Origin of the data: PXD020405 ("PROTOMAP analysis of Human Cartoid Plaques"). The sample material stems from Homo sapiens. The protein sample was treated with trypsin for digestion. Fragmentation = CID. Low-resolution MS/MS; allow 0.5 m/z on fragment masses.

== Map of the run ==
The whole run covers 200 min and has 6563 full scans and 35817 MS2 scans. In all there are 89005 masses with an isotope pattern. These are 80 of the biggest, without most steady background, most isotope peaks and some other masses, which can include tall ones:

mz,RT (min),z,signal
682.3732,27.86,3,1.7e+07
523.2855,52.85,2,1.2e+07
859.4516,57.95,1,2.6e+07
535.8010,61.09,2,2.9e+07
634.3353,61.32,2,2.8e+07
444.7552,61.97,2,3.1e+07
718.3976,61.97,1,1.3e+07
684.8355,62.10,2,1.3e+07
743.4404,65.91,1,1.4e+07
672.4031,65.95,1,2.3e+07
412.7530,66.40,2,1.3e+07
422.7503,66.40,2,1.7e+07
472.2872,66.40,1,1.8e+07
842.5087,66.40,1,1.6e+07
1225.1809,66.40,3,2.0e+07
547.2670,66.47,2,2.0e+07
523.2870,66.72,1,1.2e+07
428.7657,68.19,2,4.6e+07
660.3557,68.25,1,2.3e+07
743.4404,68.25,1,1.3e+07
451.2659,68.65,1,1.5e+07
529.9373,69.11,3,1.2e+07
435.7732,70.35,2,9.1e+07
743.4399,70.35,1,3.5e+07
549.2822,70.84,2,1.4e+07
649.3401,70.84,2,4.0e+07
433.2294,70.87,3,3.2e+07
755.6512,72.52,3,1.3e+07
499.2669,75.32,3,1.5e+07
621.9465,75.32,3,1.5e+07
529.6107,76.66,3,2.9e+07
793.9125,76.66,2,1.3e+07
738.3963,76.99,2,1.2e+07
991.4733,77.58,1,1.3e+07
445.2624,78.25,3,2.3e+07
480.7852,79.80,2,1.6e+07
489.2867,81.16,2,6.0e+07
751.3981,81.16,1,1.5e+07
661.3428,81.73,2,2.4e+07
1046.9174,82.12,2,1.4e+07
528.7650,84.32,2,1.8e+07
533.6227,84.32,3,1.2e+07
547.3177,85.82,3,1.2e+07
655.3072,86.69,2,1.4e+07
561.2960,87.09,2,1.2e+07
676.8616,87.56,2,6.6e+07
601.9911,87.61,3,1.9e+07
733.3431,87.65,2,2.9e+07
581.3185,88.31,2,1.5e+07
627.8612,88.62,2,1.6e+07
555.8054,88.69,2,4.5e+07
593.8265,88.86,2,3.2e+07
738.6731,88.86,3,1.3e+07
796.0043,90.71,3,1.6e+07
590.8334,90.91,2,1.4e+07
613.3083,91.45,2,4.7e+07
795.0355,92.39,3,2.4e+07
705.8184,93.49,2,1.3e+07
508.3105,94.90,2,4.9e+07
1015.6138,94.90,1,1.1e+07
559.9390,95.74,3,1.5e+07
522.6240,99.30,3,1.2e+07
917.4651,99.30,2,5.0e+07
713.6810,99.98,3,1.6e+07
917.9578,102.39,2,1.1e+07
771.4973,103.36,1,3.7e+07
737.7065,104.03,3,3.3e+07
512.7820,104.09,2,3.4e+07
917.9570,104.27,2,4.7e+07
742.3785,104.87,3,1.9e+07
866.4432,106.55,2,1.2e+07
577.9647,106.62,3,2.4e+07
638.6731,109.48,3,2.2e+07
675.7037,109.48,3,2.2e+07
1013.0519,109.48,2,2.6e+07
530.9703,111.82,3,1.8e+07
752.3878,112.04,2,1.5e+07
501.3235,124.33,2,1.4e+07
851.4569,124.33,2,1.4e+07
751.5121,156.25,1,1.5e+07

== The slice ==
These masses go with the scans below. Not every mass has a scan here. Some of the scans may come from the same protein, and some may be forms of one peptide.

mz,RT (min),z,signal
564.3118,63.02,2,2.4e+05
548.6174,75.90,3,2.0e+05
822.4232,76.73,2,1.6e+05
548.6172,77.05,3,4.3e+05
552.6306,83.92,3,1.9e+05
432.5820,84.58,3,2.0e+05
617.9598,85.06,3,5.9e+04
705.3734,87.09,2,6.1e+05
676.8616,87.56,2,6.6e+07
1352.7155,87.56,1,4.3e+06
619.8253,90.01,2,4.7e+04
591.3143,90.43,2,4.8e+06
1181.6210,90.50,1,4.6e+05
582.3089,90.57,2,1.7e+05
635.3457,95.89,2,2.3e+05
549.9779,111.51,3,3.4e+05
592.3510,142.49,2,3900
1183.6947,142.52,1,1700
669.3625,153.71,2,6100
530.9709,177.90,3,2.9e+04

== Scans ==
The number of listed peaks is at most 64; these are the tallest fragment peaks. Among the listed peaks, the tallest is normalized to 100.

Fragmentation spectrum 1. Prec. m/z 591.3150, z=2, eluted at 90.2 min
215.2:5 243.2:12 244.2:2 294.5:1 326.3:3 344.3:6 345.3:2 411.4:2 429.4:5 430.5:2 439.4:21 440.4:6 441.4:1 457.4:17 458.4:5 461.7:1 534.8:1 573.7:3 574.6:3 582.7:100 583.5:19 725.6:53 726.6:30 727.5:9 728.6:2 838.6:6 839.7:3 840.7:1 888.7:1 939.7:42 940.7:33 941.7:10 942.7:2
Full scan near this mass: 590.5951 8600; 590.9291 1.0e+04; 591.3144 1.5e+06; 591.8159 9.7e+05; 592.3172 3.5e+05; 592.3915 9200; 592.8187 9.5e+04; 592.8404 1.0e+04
Proposed sequence: IETIPNGYFK
Confidence in the match: secure, 99%
Assignments: a2 215.2 | b2 243.2 | b3-H2O 326.3 | b3 344.3 | a4 429.4 | b4-H2O or y3-H2O 439.4 | y3 or b4 457.4 | precursor-H2O^2+ 582.7 | y6 or b7 725.6 | y7 838.6 | y7 M+1 839.7 | b8 888.7 | y8 939.7

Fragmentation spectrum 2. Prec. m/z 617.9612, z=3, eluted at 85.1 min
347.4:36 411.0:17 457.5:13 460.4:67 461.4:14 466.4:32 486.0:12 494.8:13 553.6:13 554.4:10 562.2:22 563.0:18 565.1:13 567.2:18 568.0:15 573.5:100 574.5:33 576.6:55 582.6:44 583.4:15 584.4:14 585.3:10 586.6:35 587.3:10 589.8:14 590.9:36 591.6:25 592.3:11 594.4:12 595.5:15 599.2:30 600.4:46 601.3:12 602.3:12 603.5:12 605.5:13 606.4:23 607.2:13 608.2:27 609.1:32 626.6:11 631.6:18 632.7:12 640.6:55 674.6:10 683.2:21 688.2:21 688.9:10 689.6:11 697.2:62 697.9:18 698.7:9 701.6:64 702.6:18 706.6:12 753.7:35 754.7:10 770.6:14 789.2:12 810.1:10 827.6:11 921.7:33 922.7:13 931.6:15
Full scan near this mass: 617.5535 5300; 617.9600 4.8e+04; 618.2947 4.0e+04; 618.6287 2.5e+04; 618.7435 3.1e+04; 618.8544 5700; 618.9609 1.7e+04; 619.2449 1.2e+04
Proposed sequence: FSC[Carbamidomethyl]HC[Propionamide]PQGYQLLATR
Confidence in the match: favoured, 65%
Assignments: y3 347.4 | y4 460.4 | b7^2+ 466.4 | b8^2+ 494.8 | y5 573.5 | y5 M+1 574.5 | b9^2+ 576.6 | b10^2+ 640.6 | b11^2+ 697.2 | y6 701.6 | y6 M+1 702.6 | b12^2+ 753.7 | b13^2+ 789.2 | y8 921.7 | y8 M+1 922.7

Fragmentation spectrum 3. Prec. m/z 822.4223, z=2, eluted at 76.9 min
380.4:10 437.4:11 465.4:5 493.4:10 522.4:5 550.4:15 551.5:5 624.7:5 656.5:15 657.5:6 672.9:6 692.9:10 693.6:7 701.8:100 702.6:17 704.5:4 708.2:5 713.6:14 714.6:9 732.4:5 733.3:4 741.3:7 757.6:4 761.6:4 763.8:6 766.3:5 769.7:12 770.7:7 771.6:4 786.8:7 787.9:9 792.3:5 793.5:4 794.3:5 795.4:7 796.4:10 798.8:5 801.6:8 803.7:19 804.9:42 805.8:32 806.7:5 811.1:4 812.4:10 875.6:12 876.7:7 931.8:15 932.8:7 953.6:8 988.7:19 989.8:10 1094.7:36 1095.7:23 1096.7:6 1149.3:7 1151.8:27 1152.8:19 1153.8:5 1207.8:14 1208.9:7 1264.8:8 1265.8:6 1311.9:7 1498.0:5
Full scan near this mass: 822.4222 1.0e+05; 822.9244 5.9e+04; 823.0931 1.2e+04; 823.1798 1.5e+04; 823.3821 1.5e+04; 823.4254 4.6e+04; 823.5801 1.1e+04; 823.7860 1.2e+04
Proposed sequence: LEHLYLNNNSIE[Carbamidomethyl]K
Confidence in the match: uncertain, 40%
Lower-ranked matches: LEH[Carbamidomethyl]LYLNNNSIEK (outside chance, 20%); LE[Carbamidomethyl]HLYLNNNSIEK (outside chance, 10%)
These differ only in where the modification sits.
Assignments (top candidate): b3 380.4 | a4 465.4 | b4 493.4 | b5 656.5 | b5 M+1 657.5 | y11^2+ 701.8 | y6 761.6 | b6 769.7 | b6 M+1 770.7 | y7 875.6 | y7 M+1 876.7 | y8 988.7 | y8 M+1 989.8 | b9-NH3 1094.7 | b9-NH3 M+1 1095.7 | y9 1151.8 | y9 M+1 1152.8 | y10 1264.8 | y10 M+1 1265.8 | b11 1311.9 | b12 1498.0

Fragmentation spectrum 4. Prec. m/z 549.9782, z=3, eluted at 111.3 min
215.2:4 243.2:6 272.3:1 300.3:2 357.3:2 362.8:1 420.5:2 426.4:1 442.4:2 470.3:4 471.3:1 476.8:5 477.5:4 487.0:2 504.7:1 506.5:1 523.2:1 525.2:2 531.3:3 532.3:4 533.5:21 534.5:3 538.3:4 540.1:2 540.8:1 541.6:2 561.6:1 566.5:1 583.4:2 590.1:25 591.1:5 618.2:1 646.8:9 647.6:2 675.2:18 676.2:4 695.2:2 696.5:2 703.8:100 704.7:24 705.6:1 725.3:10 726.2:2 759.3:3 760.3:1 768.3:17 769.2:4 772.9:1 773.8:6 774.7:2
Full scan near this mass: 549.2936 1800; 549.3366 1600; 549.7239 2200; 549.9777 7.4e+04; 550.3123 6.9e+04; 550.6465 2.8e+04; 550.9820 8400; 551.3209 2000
Proposed sequence: LENLLLLDLQH[Carbamidomethyl]NR
Confidence in the match: uncertain, 40%
Lower-ranked matches: LENLLLLD[Carbamidomethyl]LQHNR (outside chance, 30%)
These differ only in where the modification sits.
Assignments (top candidate): a2 215.2 | b2 243.2 | b3 357.3 | y6^2+ 420.5 | b4 470.3 | b4 M+1 471.3 | y7^2+ 476.8 | y8^2+ 533.5 | y9^2+ 590.1 | y10^2+ 646.8 | y11^2+ 703.8 | y12^2+ 768.3

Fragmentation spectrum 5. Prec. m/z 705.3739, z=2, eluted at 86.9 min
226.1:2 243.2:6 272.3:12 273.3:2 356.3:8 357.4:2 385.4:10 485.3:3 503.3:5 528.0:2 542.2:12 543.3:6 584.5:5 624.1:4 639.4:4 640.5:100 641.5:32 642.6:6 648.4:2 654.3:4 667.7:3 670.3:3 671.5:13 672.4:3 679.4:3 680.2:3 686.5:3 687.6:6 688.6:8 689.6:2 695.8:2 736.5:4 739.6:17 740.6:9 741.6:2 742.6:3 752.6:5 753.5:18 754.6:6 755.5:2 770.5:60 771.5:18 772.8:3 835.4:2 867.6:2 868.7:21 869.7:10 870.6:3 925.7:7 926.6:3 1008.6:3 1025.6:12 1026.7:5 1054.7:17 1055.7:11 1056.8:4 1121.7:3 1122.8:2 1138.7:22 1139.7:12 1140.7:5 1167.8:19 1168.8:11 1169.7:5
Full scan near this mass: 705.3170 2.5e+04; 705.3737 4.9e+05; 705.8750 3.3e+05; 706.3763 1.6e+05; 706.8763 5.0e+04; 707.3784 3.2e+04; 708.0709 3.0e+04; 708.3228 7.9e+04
Proposed sequence: NQLE[Carbamidomethyl]EVPSALPR
Confidence in the match: uncertain, 55%
Lower-ranked matches: NQLEE[Carbamidomethyl]VPSALPR (outside chance, 20%)
These differ only in where the modification sits.
Assignments (top candidate): b2 243.2 | y2 272.3 | b3 356.3 | b3 M+1 357.4 | y3 385.4 | b4 542.2 | y10^2+ 584.5 | y6 640.5 | y6 M+1 641.5 | y11^2+ 648.4 | b5-NH3 654.3 | b5 671.5 | b5 M+1 672.4 | y7 739.6 | y7 M+1 740.6 | b6-H2O 752.6 | b6-NH3 753.5 | b6-NH3 M+1 754.6 | b6 770.5 | b6 M+1 771.5 | b7 867.6 | y8 868.7 | y8 M+1 869.7 | b9-NH3 1008.6 | b9 1025.6 | b9 M+1 1026.7 | y9 1054.7 | y9 M+1 1055.7 | b10-NH3 1121.7 | b10-NH3 M+1 1122.8 | b10 1138.7 | b10 M+1 1139.7 | y10 1167.8 | y10 M+1 1168.8

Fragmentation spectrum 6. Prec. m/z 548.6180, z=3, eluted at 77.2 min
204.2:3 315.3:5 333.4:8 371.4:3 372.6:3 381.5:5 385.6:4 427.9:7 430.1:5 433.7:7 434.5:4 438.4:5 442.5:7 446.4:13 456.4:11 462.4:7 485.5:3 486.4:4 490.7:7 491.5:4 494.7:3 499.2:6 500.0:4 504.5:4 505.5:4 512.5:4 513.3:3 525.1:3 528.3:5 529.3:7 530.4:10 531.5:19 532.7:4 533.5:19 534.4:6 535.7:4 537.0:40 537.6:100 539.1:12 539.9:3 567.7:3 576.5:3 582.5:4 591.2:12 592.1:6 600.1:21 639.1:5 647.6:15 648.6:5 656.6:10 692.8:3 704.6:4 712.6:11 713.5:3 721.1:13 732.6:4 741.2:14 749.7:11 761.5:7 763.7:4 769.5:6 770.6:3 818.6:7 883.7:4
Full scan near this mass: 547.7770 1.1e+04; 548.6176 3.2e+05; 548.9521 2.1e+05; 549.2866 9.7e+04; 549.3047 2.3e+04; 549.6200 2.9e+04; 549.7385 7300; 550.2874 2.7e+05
Proposed sequence: LEHLYLNNNSIE[Carbamidomethyl]K
Confidence in the match: uncertain, 60%
Lower-ranked matches: LEHLYLNNNSIEK[Carbamidomethyl] (outside chance, 10%)
These differ only in where the modification sits.
Assignments (top candidate): y2 333.4 | y6^2+ 381.5 | y7^2+ 438.4 | b7^2+ 442.5 | y3 446.4 | y4 533.5 | y4 M+1 534.4 | y9^2+ 576.5 | b10-H2O^2+ 591.2 | b10^2+ 600.1 | y5 or b11-H2O^2+ 647.6 | b5 or b11^2+ 656.6 | b12^2+ 749.7 | y6 761.5 | b6 769.5 | b6 M+1 770.6 | b7 883.7

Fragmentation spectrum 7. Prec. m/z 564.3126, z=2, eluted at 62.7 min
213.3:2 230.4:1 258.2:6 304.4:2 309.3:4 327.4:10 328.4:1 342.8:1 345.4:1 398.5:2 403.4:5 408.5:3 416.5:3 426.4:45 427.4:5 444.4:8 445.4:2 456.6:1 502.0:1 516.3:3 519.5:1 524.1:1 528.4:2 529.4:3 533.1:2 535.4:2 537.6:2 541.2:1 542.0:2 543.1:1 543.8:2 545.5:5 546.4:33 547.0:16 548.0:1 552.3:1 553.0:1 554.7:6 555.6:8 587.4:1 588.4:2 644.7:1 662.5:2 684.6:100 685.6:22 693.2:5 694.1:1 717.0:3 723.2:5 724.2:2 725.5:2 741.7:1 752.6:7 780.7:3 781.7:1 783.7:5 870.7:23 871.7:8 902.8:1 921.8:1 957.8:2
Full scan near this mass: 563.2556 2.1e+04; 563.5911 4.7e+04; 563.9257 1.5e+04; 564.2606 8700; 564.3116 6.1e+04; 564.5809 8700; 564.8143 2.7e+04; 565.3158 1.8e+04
Proposed sequence: [Carbamidomethyl]-ISSVPAINNR
Confidence in the match: probable, 85%
Assignments: b2 258.2 | b3-H2O 327.4 | y3 403.4 | a4 416.5 | b4-H2O 426.4 | b4-H2O M+1 427.4 | b4 444.4 | b4 M+1 445.4 | precursor-H2O^2+ 555.6 | y6 684.6 | y6 M+1 685.6 | b7 725.5 | y7 783.7 | y8 870.7 | y8 M+1 871.7 | y9 957.8

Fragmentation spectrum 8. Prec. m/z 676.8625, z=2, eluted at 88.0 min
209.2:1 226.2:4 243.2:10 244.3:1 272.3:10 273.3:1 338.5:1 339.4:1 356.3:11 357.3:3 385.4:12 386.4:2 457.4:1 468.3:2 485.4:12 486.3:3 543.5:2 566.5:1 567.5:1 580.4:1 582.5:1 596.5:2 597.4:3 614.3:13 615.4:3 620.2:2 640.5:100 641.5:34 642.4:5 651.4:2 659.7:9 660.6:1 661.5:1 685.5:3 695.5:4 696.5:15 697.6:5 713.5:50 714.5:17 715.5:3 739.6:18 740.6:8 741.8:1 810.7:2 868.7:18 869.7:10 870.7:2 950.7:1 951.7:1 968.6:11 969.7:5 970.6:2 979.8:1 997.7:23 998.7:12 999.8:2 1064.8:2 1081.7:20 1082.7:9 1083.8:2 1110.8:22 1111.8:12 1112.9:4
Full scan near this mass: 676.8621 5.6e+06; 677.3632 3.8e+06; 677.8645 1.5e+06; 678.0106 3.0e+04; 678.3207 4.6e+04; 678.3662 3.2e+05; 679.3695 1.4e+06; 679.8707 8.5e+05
Proposed sequence: NQLEEVPSALPR
Confidence in the match: secure, 99%
Assignments: b2-NH3 226.2 | b2 243.2 | y2 272.3 | b3 356.3 | b3 M+1 357.3 | y3 385.4 | y3 M+1 386.4 | b4 485.4 | b4 M+1 486.3 | y5 543.5 | b5-NH3 597.4 | b5 614.3 | b5 M+1 615.4 | y11^2+ 620.2 | y6 640.5 | y6 M+1 641.5 | a6 685.5 | b6-H2O 695.5 | b6-NH3 696.5 | b6-NH3 M+1 697.6 | b6 713.5 | b6 M+1 714.5 | y7 739.6 | y7 M+1 740.6 | y8 868.7 | y8 M+1 869.7 | b9 968.6 | b9 M+1 969.7 | y9 997.7 | y9 M+1 998.7 | b10-NH3 1064.8 | b10 1081.7 | b10 M+1 1082.7 | y10 1110.8 | y10 M+1 1111.8

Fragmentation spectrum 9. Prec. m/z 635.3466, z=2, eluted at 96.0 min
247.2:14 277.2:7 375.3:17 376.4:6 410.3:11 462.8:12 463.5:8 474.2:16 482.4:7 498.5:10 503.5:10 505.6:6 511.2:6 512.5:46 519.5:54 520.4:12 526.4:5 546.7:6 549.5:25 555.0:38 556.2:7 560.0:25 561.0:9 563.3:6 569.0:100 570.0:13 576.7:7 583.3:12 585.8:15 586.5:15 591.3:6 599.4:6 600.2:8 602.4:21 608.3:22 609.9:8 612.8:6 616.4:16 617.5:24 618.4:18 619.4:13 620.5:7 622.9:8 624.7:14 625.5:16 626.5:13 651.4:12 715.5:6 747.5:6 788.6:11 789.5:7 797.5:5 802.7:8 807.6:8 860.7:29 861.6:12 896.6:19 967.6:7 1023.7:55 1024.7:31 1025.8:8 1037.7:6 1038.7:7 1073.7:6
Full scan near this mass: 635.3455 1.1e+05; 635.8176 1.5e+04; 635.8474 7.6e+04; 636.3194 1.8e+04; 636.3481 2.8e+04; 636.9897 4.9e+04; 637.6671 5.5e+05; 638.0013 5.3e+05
Proposed sequence: VPTAIHQLYLD
Confidence in the match: secure, 99%
Assignments: y2 247.2 | y3 410.3 | b5 482.4 | b9^2+ 512.5 | b10^2+ 569.0 | y5 651.4 | b7 747.5 | y6 788.6 | b8 860.7 | b8 M+1 861.6 | b9 1023.7 | b9 M+1 1024.7 | y9 1073.7

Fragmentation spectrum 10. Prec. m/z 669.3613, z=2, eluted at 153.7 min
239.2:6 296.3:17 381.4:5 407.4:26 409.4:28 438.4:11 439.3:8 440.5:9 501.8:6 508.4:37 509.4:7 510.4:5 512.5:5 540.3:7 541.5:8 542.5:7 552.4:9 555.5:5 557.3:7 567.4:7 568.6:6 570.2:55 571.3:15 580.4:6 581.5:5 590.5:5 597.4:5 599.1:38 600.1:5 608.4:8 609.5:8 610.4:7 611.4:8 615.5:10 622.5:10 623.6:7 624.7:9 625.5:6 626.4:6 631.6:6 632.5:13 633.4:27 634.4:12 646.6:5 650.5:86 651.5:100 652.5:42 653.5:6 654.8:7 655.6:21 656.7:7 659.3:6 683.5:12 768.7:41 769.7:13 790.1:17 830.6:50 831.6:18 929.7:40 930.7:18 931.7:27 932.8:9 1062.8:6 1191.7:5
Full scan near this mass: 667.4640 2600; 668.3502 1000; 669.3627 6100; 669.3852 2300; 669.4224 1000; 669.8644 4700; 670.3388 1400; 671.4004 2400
Proposed sequence: [Formyl]-LPGLVFLYMEK
Confidence in the match: probable, 90%
Assignments: b2 239.2 | b3 296.3 | a4 381.4 | y3 407.4 | b4 409.4 | b5 508.4 | b5 M+1 509.4 | y9-H2O^2+ 541.5 | y4-H2O 552.4 | y4 570.2 | y4 M+1 571.3 | y10^2+ 599.1 | b6 655.6 | b6 M+1 656.7 | y5 683.5 | b7 768.7 | b7 M+1 769.7 | y6 830.6 | y6 M+1 831.6 | y7 929.7 | y7 M+1 930.7 | b8 931.7 | b8 M+1 932.8 | b9 1062.8 | b10 1191.7

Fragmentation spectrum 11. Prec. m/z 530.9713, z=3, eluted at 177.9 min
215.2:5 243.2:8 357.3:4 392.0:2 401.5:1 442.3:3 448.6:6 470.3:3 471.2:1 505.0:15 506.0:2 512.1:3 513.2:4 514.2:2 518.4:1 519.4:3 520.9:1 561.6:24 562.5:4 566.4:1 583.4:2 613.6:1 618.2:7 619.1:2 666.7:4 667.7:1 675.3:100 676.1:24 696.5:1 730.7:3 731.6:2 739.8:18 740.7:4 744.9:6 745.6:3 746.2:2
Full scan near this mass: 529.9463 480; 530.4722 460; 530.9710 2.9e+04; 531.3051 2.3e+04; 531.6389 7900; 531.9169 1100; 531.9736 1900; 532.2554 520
Proposed sequence: LENLLLLDLQHNR
Confidence in the match: secure, 99%
Assignments: a2 215.2 | b2 243.2 | b3 357.3 | y6^2+ 392.0 | a4 442.3 | y7^2+ 448.6 | b4 470.3 | y8^2+ 505.0 | b9^2+ 519.4 | y9^2+ 561.6 | y10^2+ 618.2 | y11^2+ 675.3 | y12^2+ 739.8

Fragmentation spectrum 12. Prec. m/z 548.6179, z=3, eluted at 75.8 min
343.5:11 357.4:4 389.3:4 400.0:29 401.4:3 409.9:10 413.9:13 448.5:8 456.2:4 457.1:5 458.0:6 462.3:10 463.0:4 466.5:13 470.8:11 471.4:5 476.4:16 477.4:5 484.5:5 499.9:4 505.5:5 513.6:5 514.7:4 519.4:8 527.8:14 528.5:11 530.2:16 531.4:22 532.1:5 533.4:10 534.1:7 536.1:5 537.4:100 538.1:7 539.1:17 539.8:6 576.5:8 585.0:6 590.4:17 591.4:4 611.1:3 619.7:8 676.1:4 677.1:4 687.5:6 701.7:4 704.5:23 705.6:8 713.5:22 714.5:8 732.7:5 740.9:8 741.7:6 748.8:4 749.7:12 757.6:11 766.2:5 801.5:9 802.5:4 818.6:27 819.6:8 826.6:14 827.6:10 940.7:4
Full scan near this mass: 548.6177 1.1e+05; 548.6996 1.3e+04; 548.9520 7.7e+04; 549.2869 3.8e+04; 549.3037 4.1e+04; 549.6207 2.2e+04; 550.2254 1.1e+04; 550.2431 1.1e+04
Proposed sequence: LEH[Carbamidomethyl]LYLNNNSIEK
Confidence in the match: uncertain, 50%
Lower-ranked matches: LE[Carbamidomethyl]HLYLNNNSIEK (outside chance, 15%)
These differ only in where the modification sits.
Assignments (top candidate): y3 389.3 | y7^2+ 409.9 | b6^2+ 413.9 | y8^2+ 466.5 | b7^2+ 470.8 | y4 476.4 | y4 M+1 477.4 | b8^2+ 527.8 | b9^2+ 585.0 | y5 590.4 | y5 M+1 591.4 | y6 704.5 | y6 M+1 705.6 | b5 713.5 | b5 M+1 714.5 | b12^2+ 749.7 | y7-NH3 801.5 | y7-NH3 M+1 802.5 | y7 818.6 | y7 M+1 819.6 | b6 826.6 | b7 940.7

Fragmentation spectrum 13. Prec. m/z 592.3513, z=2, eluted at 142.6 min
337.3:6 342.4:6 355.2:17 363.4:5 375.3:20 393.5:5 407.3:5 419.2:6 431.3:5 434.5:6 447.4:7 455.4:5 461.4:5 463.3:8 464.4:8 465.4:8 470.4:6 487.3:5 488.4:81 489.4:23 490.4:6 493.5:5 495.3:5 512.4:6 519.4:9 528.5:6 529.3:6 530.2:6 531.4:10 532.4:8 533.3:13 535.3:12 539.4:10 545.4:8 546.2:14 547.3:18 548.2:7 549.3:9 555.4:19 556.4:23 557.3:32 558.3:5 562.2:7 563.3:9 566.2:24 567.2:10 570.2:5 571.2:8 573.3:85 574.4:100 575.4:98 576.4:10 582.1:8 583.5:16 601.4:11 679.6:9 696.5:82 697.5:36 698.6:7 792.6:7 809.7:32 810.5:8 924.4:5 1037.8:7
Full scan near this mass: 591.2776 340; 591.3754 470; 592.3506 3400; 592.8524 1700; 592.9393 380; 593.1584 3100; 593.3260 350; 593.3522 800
Proposed sequence: LENLLLLDLQ
Confidence in the match: secure, 99%
Assignments: y3 375.3 | y4 488.4 | y4 M+1 489.4 | a5 555.4 | y5 601.4 | b6 696.5 | b6 M+1 697.5 | b7-NH3 792.6 | b7 809.7 | b9 1037.8

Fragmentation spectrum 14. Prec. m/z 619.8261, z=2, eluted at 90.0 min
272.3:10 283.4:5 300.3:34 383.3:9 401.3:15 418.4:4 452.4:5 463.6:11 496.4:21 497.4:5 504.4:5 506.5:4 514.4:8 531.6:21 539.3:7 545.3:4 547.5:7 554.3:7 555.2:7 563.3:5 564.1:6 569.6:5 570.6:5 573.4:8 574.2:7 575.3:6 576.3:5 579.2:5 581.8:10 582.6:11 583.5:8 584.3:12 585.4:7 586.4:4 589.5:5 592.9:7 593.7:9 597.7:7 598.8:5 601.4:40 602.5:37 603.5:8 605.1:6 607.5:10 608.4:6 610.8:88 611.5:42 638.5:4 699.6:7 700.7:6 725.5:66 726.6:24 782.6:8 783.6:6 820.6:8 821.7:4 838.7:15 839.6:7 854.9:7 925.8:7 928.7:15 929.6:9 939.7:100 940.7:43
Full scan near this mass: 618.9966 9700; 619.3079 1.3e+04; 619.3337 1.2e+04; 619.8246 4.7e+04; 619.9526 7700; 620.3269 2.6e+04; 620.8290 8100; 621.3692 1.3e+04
Relative to scan 1, this peptide measures about 57.02 Da heavier. Recurring here: scan 1's y7 and y8. Moved by the same mass: that scan's b2 to 300.3, b3 to 401.3.
Proposed sequence: IE[Carbamidomethyl]TIPNGYFK
Confidence in the match: favoured, 70%
Lower-ranked matches: [Carbamidomethyl]-IETIPNGYFK (outside chance, 20%)
These differ only in where the modification sits.
Assignments (top candidate): a2 272.3 | b2 300.3 | b3-H2O 383.3 | b3 401.3 | y4-H2O or b4-H2O 496.4 | precursor-H2O^2+ 610.8 | y6 725.5 | y6 M+1 726.6 | b7 782.6 | y7-H2O 820.6 | y7-H2O M+1 821.7 | y7 838.7 | y7 M+1 839.6 | b8-NH3 928.7 | b8-NH3 M+1 929.6 | y8 939.7 | y8 M+1 940.7

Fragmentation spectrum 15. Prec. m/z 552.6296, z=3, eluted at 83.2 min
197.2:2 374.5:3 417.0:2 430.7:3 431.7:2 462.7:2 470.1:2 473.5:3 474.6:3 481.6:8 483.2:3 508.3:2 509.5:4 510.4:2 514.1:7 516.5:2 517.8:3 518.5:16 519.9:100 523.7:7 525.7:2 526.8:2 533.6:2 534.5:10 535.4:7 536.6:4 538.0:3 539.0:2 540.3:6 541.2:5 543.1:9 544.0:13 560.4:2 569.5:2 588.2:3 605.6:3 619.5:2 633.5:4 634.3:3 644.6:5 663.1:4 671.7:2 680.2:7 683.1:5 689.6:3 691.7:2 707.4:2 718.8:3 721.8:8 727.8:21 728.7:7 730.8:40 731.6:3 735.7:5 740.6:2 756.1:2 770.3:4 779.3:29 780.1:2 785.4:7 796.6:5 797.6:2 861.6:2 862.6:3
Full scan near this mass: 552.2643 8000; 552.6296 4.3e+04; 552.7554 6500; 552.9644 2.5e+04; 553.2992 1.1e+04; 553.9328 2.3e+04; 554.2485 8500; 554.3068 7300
Proposed sequence: VPTAIHQLYLD[Carbamidomethyl]SNK
Confidence in the match: favoured, 65%
Assignments: b2 197.2 | b7^2+ 374.5 | y12-H2O^3+ 481.6 | y9^2+ 588.2 | b6 619.5 | y5 633.5 | y10^2+ 644.6 | y11^2+ 680.2 | y12-H2O^2+ 721.8 | y12^2+ 730.8 | y13^2+ 779.3 | y6 796.6 | y6 M+1 797.6

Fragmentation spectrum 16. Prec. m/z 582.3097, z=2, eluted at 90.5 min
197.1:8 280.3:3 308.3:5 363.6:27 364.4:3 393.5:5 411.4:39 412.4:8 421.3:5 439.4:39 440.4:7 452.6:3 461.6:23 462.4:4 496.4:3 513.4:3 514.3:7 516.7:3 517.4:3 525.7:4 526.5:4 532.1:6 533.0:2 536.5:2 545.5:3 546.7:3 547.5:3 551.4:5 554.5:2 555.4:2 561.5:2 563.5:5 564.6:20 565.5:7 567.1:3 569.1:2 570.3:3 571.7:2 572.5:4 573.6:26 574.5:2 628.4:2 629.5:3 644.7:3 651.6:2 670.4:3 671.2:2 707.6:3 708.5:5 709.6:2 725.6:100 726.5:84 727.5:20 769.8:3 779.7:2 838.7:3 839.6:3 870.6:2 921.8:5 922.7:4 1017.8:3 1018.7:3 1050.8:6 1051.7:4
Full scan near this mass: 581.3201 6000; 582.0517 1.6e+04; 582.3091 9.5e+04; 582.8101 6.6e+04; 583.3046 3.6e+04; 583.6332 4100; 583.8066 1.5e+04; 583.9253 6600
Compared with scan 1, the neutral mass is about 18.01 Da lighter. Shared peaks include that scan's y7. Shifted by that mass: that scan's b8 to 870.6, y8 to 921.8.
Proposed sequence: IET[Dehydrated]IPNGYFK
Confidence in the match: probable, 85%
Assignments: b3-H2O 308.3 | y6^2+ 363.6 | a4 411.4 | b4-H2O 421.3 | b4 439.4 | y8^2+ 461.6 | y4-H2O 496.4 | y4 514.3 | b5 536.5 | precursor-H2O^2+ 573.6 | y5 628.4 | b7 707.6 | y6-NH3 708.5 | y6-NH3 M+1 709.6 | y6 725.6 | y7 838.7 | b8 870.6 | y8 921.8 | b9 1017.8 | y9 1050.8 | y9 M+1 1051.7

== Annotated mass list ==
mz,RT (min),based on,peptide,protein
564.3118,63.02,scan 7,[Carbamidomethyl]-ISSVPAINNR,PRELP
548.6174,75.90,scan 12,LEH[Carbamidomethyl]LYLNNNSIEK (uncertain),"PRELP, if the peptide is right"
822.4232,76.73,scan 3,LEHLYLNNNSIE[Carbamidomethyl]K (only a guess),"PRELP, if the peptide is right"
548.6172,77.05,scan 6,LEHLYLNNNSIE[Carbamidomethyl]K (uncertain),"PRELP, if the peptide is right"
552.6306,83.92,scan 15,VPTAIHQLYLD[Carbamidomethyl]SNK (uncertain),"PRELP, if the peptide is right"
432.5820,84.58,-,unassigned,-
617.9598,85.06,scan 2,FSC[Carbamidomethyl]HC[Propionamide]PQGYQLLATR (uncertain),"EFEMP2, if the peptide is right"
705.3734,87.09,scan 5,NQLE[Carbamidomethyl]EVPSALPR (uncertain),"PRELP, if the peptide is right"
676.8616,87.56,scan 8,NQLEEVPSALPR,PRELP
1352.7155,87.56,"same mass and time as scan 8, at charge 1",NQLEEVPSALPR,PRELP
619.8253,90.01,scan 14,IE[Carbamidomethyl]TIPNGYFK (site uncertain),PRELP
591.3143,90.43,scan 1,IETIPNGYFK,PRELP
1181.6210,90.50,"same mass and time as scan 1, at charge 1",IETIPNGYFK,PRELP
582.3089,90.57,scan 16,IET[Dehydrated]IPNGYFK,PRELP
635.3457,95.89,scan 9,VPTAIHQLYLD,PRELP
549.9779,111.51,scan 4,LENLLLLDLQH[Carbamidomethyl]NR (only a guess),"PRELP, if the peptide is right"
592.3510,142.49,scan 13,LENLLLLDLQ,PRELP
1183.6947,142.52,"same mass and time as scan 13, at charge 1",LENLLLLDLQ,PRELP
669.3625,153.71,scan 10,[Formyl]-LPGLVFLYMEK,PRELP
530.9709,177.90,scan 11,LENLLLLDLQHNR,PRELP

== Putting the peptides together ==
- Scans 1, 7, 8, 9, 10, 11, 13, 14 and 16: 7 peptides of Prolargin (PRELP, P51888). These scans cover residues 149-171, 194-206, 240-250, 254-263 and 303-312 of its 382 residues. Scans 3, 4, 5, 6, 12 and 15 may belong here too.